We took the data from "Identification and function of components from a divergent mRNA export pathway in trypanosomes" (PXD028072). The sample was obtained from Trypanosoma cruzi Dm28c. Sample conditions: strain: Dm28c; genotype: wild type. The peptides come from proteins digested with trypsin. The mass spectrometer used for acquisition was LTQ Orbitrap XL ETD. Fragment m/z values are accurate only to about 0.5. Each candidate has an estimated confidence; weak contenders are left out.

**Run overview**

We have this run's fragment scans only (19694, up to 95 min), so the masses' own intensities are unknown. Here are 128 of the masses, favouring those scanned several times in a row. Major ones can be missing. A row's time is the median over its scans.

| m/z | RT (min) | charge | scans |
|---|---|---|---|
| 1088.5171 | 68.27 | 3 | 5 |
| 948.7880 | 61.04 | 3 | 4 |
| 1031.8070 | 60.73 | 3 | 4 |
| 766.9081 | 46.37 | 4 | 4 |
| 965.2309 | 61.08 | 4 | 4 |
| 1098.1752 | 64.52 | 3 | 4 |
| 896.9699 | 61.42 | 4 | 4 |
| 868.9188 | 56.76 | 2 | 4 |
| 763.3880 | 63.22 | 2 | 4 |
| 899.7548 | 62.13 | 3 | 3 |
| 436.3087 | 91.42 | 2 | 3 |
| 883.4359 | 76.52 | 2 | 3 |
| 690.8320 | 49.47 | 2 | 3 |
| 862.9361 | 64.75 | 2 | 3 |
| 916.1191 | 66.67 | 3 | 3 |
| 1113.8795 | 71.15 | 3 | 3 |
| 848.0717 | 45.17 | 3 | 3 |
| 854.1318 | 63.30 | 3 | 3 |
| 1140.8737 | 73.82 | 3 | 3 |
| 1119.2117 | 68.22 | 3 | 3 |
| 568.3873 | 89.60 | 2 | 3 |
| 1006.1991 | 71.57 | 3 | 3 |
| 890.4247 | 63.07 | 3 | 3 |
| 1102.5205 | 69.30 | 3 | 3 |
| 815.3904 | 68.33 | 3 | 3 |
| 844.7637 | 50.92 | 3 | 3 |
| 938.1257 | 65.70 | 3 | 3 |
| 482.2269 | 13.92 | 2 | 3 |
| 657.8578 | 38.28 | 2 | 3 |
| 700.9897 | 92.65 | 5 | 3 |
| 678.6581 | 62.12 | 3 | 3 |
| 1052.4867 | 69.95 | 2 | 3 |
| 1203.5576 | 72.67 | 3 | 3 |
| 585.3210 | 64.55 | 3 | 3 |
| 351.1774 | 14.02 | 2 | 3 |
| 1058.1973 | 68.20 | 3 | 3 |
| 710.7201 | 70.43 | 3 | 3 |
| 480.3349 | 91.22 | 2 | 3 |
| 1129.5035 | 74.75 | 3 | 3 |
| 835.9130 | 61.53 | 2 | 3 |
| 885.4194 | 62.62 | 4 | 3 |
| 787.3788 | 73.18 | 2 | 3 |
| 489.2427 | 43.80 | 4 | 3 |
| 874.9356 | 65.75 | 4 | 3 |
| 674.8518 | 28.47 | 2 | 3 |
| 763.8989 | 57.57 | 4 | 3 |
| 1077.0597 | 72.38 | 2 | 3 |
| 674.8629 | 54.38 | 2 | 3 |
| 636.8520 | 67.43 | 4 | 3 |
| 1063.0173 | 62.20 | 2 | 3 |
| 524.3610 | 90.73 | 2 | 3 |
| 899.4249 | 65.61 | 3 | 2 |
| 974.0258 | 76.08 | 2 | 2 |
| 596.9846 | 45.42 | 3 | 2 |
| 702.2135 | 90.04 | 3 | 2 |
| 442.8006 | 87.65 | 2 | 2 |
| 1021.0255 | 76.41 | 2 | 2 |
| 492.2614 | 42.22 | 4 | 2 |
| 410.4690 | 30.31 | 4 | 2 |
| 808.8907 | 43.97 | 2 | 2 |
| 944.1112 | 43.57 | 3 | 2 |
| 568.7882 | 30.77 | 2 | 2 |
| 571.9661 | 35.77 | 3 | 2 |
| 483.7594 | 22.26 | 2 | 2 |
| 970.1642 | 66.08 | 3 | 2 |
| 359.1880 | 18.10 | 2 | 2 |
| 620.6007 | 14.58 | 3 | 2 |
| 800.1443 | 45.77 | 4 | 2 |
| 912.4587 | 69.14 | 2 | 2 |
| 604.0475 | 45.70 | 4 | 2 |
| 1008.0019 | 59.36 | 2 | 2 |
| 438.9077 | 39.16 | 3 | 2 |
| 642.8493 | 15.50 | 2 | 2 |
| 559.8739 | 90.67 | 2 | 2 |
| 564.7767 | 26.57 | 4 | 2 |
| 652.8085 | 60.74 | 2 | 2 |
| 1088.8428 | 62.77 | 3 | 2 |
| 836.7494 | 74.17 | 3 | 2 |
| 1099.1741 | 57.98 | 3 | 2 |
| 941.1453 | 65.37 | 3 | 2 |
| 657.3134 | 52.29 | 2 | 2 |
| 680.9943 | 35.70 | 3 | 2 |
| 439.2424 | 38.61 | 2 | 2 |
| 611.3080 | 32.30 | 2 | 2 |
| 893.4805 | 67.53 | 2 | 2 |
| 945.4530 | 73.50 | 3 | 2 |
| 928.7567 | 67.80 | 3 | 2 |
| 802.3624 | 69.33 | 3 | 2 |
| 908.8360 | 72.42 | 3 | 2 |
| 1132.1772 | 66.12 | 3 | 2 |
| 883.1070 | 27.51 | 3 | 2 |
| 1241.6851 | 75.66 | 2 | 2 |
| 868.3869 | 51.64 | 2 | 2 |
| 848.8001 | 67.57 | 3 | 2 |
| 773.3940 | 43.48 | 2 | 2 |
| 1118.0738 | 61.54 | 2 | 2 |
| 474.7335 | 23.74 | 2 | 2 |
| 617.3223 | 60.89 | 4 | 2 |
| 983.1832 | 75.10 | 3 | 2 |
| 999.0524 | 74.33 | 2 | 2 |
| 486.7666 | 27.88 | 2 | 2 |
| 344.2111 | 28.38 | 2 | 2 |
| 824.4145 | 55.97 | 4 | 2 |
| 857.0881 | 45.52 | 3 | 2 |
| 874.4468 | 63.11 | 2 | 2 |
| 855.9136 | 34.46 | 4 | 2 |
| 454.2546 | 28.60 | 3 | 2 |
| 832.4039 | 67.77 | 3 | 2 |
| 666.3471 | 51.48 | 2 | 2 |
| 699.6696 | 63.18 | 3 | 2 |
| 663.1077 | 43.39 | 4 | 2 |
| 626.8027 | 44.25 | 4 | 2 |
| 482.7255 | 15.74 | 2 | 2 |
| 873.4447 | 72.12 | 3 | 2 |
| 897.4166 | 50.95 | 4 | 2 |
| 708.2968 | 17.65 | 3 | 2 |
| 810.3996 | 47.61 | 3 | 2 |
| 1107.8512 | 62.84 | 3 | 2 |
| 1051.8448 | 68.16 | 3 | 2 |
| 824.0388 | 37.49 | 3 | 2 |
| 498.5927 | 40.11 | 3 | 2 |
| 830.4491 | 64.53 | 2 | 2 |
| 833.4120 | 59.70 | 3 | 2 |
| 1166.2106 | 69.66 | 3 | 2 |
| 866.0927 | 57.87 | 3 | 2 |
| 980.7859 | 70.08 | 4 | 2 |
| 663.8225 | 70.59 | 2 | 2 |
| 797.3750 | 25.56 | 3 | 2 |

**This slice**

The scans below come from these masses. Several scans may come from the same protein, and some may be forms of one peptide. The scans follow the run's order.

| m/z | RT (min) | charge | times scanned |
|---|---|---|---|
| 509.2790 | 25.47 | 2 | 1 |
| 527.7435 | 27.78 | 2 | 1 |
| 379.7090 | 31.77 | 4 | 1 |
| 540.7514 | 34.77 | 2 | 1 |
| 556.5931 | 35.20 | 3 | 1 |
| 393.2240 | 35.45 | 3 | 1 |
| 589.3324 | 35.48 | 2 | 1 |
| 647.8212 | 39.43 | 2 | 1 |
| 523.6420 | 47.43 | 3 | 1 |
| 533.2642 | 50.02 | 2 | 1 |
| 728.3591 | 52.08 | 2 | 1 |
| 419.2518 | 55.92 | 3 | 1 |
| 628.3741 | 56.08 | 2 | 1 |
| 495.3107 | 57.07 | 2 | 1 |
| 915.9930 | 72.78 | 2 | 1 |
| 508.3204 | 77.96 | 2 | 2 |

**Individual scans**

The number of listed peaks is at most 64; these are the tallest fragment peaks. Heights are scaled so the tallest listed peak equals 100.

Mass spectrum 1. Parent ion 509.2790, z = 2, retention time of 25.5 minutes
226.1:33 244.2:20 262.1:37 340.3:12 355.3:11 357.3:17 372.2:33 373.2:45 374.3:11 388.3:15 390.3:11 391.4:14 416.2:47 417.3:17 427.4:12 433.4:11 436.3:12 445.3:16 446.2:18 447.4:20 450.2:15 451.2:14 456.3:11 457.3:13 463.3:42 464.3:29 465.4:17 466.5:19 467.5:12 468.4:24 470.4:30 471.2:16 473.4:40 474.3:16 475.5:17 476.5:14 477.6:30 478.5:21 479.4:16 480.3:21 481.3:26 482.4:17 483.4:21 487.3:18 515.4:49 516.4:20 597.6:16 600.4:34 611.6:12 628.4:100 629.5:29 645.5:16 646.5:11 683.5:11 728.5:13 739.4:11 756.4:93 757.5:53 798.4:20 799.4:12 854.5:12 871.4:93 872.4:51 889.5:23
Best hit: RQMVLQDK
Reliability: very high, 99%
Fragment matches:
628.4,b5+
756.4,b6+
871.4,b7+
757.5,b6+ 13C
872.4,b7+ 13C
515.4,b4+
416.2,b3+
373.2,y3-NH3+
262.1,y2+
372.2,y3-H2O+
629.5,b5+ 13C
516.4,b4+ 13C
417.3,b3+ 13C
388.3,a3+
739.4,b6-NH3+
374.3,y3-NH3+ 13C
390.3,y3+

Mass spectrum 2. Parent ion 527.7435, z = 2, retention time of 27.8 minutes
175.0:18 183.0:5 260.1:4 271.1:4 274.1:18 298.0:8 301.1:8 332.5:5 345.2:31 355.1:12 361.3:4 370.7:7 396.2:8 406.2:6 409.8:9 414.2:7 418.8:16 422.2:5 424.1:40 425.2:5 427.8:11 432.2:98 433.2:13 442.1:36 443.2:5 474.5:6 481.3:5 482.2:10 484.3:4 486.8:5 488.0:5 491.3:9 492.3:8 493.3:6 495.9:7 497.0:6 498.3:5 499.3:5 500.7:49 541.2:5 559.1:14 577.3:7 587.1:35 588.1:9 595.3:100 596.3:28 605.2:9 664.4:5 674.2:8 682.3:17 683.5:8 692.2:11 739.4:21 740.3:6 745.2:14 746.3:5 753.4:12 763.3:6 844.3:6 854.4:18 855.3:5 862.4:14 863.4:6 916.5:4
Best hit: EADGSYSAVR
Reliability: very high, 99%
Fragment matches:
595.3,y5+
432.2,y4+
442.1,b5-H2O+
345.2,y3+
596.3,y5+ 13C
739.4,y7+
274.1,y2+
854.4,y8+
175.0,y1+
682.3,y6+
418.8,y8-H2O++
862.4,b9-H2O+
433.2,y4+ 13C
355.1,b4-H2O+
427.8,y8++
692.2,b7-H2O+
605.2,b6-H2O+
298.0,b3-H2O+
577.3,y5-H2O+
414.2,y4-H2O+
863.4,b9-H2O+ 13C
763.3,b8-H2O+
740.3,y7+ 13C
855.3,y8+ 13C
183.0,b2-H2O+
443.2,b5-H2O+ 13C
664.4,y6-H2O+

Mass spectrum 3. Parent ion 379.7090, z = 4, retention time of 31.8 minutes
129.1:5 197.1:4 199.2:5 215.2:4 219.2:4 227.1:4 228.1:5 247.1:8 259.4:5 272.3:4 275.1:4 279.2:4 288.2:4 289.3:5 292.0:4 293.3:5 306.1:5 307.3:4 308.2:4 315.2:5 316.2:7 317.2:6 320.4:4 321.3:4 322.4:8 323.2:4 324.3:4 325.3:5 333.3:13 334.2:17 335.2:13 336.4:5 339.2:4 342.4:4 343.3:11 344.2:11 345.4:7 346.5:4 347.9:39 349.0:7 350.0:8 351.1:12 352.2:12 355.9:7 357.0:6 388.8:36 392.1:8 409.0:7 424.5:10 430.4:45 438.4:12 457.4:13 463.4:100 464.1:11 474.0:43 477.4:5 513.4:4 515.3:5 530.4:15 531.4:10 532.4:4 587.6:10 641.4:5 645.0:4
Best hit: GAVDGGLAVPHRPNR
Reliability: very high, 99%
Fragment matches:
463.4,y13+++
430.4,y12+++
474.0,y8++
388.8,y6++
530.4,y9++
457.4,b6+ or y13-H2O+++
438.4,y7++
343.3,b4+
587.6,y11++
289.3,y2+
129.1,b2+
641.4,b8+
228.1,b3+

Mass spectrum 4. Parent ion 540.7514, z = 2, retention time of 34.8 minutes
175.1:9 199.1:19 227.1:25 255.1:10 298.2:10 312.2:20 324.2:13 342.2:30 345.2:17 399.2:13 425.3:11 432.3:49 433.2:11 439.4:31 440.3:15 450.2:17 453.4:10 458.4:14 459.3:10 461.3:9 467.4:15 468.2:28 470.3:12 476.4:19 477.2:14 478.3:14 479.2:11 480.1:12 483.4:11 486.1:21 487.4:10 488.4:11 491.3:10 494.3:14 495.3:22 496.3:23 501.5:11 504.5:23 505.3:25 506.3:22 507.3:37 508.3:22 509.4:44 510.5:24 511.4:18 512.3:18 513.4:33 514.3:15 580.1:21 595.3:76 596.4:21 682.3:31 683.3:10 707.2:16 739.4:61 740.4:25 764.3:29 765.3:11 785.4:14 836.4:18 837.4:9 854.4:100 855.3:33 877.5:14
Against scan 2, this peptide measures about 26.02 Da heavier. The peaks in common include that scan's y1+, y3+, y4+, y5+, y6+, y7+ and y8+.
Best hit: (+26)-EADGSYSAVR
Reliability: high, 85%
Fragment matches:
854.4,y8+
595.3,y5+
739.4,y7+
432.3,y4+
855.3,y8+ 13C
682.3,y6+
342.2,b3+
468.2,b5-H2O+
227.1,b2+
740.4,y7+ 13C
486.1,b5+
596.4,y5+ 13C
199.1,a2+
836.4,y8-H2O+
345.2,y3+
399.2,b4+
433.2,y4+ 13C
683.3,y6+ 13C
298.2,y5++
175.1,y1+

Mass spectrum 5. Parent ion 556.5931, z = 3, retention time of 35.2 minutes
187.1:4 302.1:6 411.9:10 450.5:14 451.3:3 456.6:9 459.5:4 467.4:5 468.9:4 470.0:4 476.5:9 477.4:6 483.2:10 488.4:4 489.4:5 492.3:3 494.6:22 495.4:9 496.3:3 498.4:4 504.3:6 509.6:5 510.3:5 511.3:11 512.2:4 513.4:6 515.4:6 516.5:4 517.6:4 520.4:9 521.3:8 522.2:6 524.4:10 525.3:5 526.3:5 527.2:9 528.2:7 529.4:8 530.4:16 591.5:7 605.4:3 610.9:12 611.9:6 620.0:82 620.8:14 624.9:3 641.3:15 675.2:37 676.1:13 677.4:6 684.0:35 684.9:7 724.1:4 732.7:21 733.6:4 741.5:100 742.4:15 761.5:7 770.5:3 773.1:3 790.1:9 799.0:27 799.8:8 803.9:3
Best hit: ADDQGDDEKRFPFK
Reliability: very high, 99%
Fragment matches:
741.5,y12++
620.0,y10++
684.0,y11++
799.0,y13++
610.9,y10-H2O++
411.9,y6++
520.4,y4-H2O+
790.1,y13-H2O++
476.5,y7++
456.6,y11+++
761.5,b13++
591.5,y9++
302.1,b3+
187.1,b2+

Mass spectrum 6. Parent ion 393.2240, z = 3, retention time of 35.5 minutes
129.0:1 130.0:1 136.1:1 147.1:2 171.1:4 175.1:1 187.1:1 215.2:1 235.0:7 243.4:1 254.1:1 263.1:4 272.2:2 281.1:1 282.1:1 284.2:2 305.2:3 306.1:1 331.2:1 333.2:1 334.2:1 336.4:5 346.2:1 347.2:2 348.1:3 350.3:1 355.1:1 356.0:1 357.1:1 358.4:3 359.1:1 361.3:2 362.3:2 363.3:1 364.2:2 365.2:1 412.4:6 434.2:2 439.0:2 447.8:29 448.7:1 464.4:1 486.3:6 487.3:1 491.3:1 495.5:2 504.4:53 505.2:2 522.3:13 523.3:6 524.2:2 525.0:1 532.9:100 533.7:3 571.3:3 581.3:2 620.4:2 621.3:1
Best hit: LGLANKFEGTK
Reliability: very high, 99%
Fragment matches:
532.9,y10++
504.4,y9++
447.8,y8++
235.0,b5++
412.4,y7++
171.1,b2+
305.2,y3+
581.3,y5+
434.2,y4+

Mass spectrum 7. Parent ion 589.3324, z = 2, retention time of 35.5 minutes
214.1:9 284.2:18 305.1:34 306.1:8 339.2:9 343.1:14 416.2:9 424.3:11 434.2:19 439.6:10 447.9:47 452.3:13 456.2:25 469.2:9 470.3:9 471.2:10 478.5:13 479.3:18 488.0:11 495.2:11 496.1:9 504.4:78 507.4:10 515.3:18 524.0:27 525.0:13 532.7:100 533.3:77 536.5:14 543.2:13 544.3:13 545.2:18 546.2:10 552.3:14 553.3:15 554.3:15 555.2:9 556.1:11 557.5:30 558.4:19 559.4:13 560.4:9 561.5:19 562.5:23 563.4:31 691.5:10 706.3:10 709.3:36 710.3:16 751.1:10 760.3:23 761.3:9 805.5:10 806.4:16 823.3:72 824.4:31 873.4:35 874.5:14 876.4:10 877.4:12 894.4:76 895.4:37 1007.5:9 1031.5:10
Same neutral mass as scan 6, in a different charge state and at about the same time. The peaks in common include scan 6's y3+, y4+, y8++, y9++ and y10++.
Best hit: LGLANKFEGTK
Reliability: very high, 98%
Fragment matches:
532.7,y10++
504.4,y9++
894.4,y8+
823.3,y7+
447.9,y8++
895.4,y8+ 13C
709.3,y6+
873.4,b8+
305.1,y3+
824.4,y7+ 13C
434.2,y4+
284.2,b3+
710.3,y6+ 13C
874.5,b8+ 13C
877.4,y8-NH3+
876.4,y8-H2O+
1031.5,b10+
416.2,y4-H2O+
1007.5,y9+
469.2,b5+

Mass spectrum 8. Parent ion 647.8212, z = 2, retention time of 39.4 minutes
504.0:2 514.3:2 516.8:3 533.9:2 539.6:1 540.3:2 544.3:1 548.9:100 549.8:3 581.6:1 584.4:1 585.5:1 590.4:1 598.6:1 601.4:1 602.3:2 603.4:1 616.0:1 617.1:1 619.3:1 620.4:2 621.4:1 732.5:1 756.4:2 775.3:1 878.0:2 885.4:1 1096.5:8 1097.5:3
Best hit: VVPNELEGM(ox)YK
Reliability: very high, 98%
Fragment matches:
548.9,y9++
1096.5,y9+
1097.5,y9+ 13C

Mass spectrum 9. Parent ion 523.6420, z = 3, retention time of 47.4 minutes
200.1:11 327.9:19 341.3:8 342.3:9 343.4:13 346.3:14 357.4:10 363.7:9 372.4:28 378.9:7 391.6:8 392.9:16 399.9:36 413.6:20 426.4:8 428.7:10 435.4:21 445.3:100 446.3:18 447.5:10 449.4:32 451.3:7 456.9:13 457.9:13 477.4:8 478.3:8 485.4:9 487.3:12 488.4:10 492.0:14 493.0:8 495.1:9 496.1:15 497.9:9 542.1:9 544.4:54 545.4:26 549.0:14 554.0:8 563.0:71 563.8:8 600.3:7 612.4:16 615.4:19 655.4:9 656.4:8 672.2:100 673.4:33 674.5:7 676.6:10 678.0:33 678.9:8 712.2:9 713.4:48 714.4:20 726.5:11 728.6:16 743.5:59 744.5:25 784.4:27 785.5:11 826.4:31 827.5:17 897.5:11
Best hit: ITNRDIIAQVVQAK
Reliability: very high, 99%
Fragment matches:
445.3,y4+
563.0,b10++
743.5,y7+
544.4,y5+
713.4,b6+
678.0,y12++
449.4,b8++
826.4,b7+
372.4,y7++
545.4,y5+ 13C
744.5,y7+ 13C
714.4,b6+ 13C
446.3,y4+ 13C
827.5,b7+ 13C
728.6,y13++
346.3,y3+
200.1,y2-H2O+
897.5,b8+
357.4,b6++
676.6,b12++
428.7,y8++
712.2,b13++
485.4,b4+ or y9++
655.4,y6-NH3+
554.0,b10-H2O++
600.3,b5+

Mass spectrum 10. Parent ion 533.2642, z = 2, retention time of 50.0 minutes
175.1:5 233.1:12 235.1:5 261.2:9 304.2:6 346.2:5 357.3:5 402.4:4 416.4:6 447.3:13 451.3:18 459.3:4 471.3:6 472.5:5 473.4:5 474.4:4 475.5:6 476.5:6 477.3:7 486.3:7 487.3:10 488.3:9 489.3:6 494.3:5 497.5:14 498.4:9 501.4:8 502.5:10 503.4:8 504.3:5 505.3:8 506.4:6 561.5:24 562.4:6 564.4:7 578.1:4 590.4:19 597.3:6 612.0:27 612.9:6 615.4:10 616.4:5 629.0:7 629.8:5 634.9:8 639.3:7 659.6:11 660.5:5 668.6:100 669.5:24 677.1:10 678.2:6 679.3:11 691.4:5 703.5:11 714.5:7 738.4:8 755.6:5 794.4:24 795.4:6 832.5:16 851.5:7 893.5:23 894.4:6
Best hit: ATVDDLFER
Reliability: very high, 99%
Fragment matches:
794.4,y6+
893.5,y7+
451.3,y3+
447.3,y7++
679.3,y5+
502.5,b5+
615.4,b6+
564.4,y4+
894.4,y7+ 13C
597.3,b6-H2O+
304.2,y2+
795.4,y6+ 13C
616.4,b6+ 13C
175.1,y1+

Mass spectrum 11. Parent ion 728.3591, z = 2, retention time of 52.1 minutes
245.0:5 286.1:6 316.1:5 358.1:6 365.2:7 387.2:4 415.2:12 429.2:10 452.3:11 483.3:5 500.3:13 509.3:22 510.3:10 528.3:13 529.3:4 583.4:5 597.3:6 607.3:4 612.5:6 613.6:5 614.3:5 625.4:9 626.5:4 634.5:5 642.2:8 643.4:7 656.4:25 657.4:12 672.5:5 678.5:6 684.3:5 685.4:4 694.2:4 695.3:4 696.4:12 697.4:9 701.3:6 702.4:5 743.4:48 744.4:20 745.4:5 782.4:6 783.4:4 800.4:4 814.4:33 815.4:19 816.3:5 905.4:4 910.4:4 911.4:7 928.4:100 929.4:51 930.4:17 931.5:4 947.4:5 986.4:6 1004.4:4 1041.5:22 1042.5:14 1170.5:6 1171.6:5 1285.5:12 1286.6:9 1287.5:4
Best hit: VADEINASFGSFAK
Reliability: very high, 99%
Fragment matches:
928.4,y9+
929.4,y9+ 13C
743.4,y7+
814.4,y8+
656.4,y6+
1041.5,y10+
509.3,y5+
744.4,y7+ 13C
815.4,y8+ 13C
1042.5,y10+ 13C
528.3,b5+
500.3,a5+
415.2,b4+
1285.5,y12+
696.4,b7-NH3+
657.4,y6+ 13C
452.3,y4+
1286.6,y12+ 13C
625.4,b6-NH3+
642.2,b6+
911.4,y9-NH3+
365.2,y3+
1170.5,y11+
286.1,b3+
986.4,b10-H2O+
782.4,b8-H2O+
614.3,a6+
1171.6,y11+ 13C
947.4,b9+
800.4,b8+
695.3,b7-H2O+
1004.4,b10+
910.4,y9-H2O+
387.2,a4+
529.3,b5+ 13C
626.5,b6-NH3+ 13C

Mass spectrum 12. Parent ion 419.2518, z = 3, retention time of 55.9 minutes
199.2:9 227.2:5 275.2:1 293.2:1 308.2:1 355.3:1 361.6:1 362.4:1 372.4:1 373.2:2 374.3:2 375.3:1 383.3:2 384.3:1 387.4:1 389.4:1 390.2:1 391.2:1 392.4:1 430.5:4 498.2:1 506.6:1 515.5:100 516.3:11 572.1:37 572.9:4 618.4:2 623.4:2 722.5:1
Best hit: ILGLHVAEYLK
Reliability: very high, 99%
Fragment matches:
515.5,y9++
572.1,y10++
199.2,a2+ or b4++
227.2,b2+
430.5,y7++
623.4,y5+

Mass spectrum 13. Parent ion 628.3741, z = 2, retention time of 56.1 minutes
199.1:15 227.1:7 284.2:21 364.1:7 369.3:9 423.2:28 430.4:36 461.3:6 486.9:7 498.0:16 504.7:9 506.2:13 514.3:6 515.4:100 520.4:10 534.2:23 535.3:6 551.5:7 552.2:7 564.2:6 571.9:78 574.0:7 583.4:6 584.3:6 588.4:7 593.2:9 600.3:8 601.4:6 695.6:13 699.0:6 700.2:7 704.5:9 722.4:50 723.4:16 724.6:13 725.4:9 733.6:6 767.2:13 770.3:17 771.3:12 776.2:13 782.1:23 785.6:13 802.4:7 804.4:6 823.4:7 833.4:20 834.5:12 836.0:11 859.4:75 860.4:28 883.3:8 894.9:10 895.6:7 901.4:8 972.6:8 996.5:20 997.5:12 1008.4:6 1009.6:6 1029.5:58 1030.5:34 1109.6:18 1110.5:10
Same neutral mass as scan 12, at another charge and at about the same time. Recurring here: scan 12's b2+, y7++, y9++ and y10++.
Best hit: ILGLHVAEYLK
Reliability: very high, 99%
Fragment matches:
515.4,y9++
571.9,y10++
859.4,y7+
1029.5,y9+
722.4,y6+
430.4,y7++
1030.5,y9+ 13C
860.4,y7+ 13C
423.2,y3+
534.2,b5+ or y4-H2O+
284.2,b3+
833.4,b8+
996.5,b9+
1109.6,b10+
723.4,y6+ 13C
199.1,a2+
506.2,y9-H2O++ or a5+
997.5,b9+ 13C
834.5,b8+ 13C
1110.5,b10+ 13C
369.3,a4+
704.5,b7+
972.6,y8+
486.9,y8++
227.1,b2+
552.2,y4+

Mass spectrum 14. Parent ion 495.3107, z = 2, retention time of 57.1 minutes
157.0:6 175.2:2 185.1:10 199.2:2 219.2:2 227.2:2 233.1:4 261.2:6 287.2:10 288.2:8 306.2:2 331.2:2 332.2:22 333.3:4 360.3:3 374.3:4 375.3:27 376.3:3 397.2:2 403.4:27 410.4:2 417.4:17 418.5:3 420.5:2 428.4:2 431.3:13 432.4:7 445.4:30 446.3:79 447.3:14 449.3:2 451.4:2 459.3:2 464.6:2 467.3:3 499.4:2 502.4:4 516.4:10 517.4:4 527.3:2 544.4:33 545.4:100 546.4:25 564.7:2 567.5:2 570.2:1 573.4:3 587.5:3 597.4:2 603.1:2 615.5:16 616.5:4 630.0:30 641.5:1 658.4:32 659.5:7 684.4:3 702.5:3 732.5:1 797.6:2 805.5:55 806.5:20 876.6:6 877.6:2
Best hit: IAFLVASIR
Reliability: very high, 99%
Fragment matches:
545.4,y5+
446.3,y4+
805.5,y7+
544.4,b5+
658.4,y6+
445.4,b4+
403.4,y7++
375.3,y3+
546.4,y5+ 13C
332.2,b3+
806.5,y7+ 13C
417.4,a4+
615.5,b6+
447.3,y4+ 13C
185.1,b2+
516.4,a5+
659.5,y6+ 13C
876.6,y8+
616.5,b6+ 13C
376.3,y3+ 13C
702.5,b7+
684.4,b7-H2O+
587.5,a6+
797.6,b8-H2O+
175.2,y1+
877.6,y8+ 13C

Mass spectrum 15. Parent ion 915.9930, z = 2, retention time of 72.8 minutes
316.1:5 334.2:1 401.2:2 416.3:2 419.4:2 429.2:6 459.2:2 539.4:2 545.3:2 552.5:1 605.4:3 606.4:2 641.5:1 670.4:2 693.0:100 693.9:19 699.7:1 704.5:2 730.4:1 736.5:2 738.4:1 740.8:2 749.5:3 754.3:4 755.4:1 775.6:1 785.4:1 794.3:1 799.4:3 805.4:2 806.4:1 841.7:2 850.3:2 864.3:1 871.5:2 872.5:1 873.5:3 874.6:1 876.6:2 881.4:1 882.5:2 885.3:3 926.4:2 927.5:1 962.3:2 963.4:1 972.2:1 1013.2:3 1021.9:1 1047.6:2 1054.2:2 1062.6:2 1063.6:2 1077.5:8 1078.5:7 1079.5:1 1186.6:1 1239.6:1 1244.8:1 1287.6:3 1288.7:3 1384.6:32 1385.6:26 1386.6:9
Best hit: VFSIPPLPWGYDGLAAK
Reliability: high, 90%
Fragment matches:
693.0,y13++
1384.6,y13+
1385.6,y13+ 13C
1077.5,y10+
1078.5,y10+ 13C
429.2,b4-H2O+
316.1,b3-H2O+
754.3,b7+
749.5,y14++
1287.6,y12+
539.4,y10++
736.5,b7-H2O+
459.2,y5+
755.4,b7+ 13C

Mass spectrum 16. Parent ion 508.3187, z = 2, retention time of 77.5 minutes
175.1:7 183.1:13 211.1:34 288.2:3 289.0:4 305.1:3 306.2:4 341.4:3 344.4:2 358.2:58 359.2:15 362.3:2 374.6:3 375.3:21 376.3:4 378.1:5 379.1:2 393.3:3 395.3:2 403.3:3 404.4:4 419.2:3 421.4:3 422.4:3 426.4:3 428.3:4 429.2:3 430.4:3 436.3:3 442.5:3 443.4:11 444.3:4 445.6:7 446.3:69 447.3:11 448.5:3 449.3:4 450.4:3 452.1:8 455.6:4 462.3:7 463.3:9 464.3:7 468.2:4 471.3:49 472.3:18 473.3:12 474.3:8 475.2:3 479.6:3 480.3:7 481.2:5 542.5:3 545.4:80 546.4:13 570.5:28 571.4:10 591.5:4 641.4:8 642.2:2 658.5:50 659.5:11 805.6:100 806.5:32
Relative to scan 14, the neutral mass is about 26.02 Da heavier. Recurring here: that scan's y1+, y3+, y4+, y5+, y6+ and y7+. Moved by the same mass: that scan's b2+ to 211.1, b3+ to 358.2, b4+ to 471.3, b5+ to 570.5, b6+ to 641.4.
Best hit: (+26)-IAFLVASIR
Reliability: high, 90%
Fragment matches:
805.6,y7+
545.4,y5+
446.3,y4+
358.2,b3+
658.5,y6+
471.3,b4+
211.1,b2+
806.5,y7+ 13C
570.5,b5+
375.3,y3+
472.3,b4+ 13C
359.2,b3+ 13C
546.4,y5+ 13C
183.1,a2+
659.5,y6+ 13C
447.3,y4+ 13C
443.4,a4+
571.4,b5+ 13C
641.4,b6+
175.1,y1+
428.3,y4-H2O+
376.3,y3+ 13C
288.2,y2+

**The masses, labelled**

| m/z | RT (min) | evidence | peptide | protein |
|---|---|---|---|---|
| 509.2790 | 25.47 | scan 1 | RQMVLQDK | Putative 60S ribosomal protein L5 (A0A2V2VMC6) |
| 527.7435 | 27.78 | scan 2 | EADGSYSAVR | Putative 60S ribosomal protein L5 (A0A2V2VMC6) |
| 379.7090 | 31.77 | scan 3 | GAVDGGLAVPHRPNR | Putative 60S ribosomal protein L5 (A0A2V2VMC6) |
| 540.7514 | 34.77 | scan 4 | (+26)-EADGSYSAVR | Putative 60S ribosomal protein L5 (A0A2V2VMC6) |
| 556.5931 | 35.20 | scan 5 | ADDQGDDEKRFPFK | Putative 60S ribosomal protein L5 (A0A2V2VMC6) |
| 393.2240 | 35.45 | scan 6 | LGLANKFEGTK | Putative 60S ribosomal protein L5 (A0A2V2VMC6) |
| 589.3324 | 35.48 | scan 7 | LGLANKFEGTK | Putative 60S ribosomal protein L5 (A0A2V2VMC6) |
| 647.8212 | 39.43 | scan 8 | VVPNELEGM(ox)YK | Putative 60S ribosomal protein L5 (A0A2V2VMC6) |
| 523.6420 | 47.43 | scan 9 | ITNRDIIAQVVQAK | Putative 60S ribosomal protein L5 (A0A2V2VMC6) |
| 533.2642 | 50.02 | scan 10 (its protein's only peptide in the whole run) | ATVDDLFER | Protein MEMO1 (V5DRI1) (rests on one peptide) |
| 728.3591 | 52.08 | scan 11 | VADEINASFGSFAK | Superoxide dismutase (A0A2V2XFI7) |
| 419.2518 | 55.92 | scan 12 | ILGLHVAEYLK | Putative 60S ribosomal protein L5 (A0A2V2VMC6) |
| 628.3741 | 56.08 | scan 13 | ILGLHVAEYLK | Putative 60S ribosomal protein L5 (A0A2V2VMC6) |
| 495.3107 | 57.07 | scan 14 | IAFLVASIR | Putative 60S ribosomal protein L5 (A0A2V2VMC6) |
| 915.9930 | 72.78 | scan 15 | VFSIPPLPWGYDGLAAK | Superoxide dismutase (A0A2V2XFI7) |
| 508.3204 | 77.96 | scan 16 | (+26)-IAFLVASIR | Putative 60S ribosomal protein L5 (A0A2V2VMC6) |

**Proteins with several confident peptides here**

- Scans 1, 2, 3, 4, 5, 6, 7, 8, 9, 12, 13, 14 and 16: 9 peptides of Putative 60S ribosomal protein L5 (C3747_1g838, A0A2V2VMC6). These scans cover residues 34-41, 55-68, 113-133, 136-149, 171-185, 205-215, 240-250 and 296-304 of its 309 residues.
- Scans 11 and 15: 2 peptides of Superoxide dismutase (C3747_12g407, A0A2V2XFI7). These scans cover residues 2-18 and 95-108 of its 207 residues.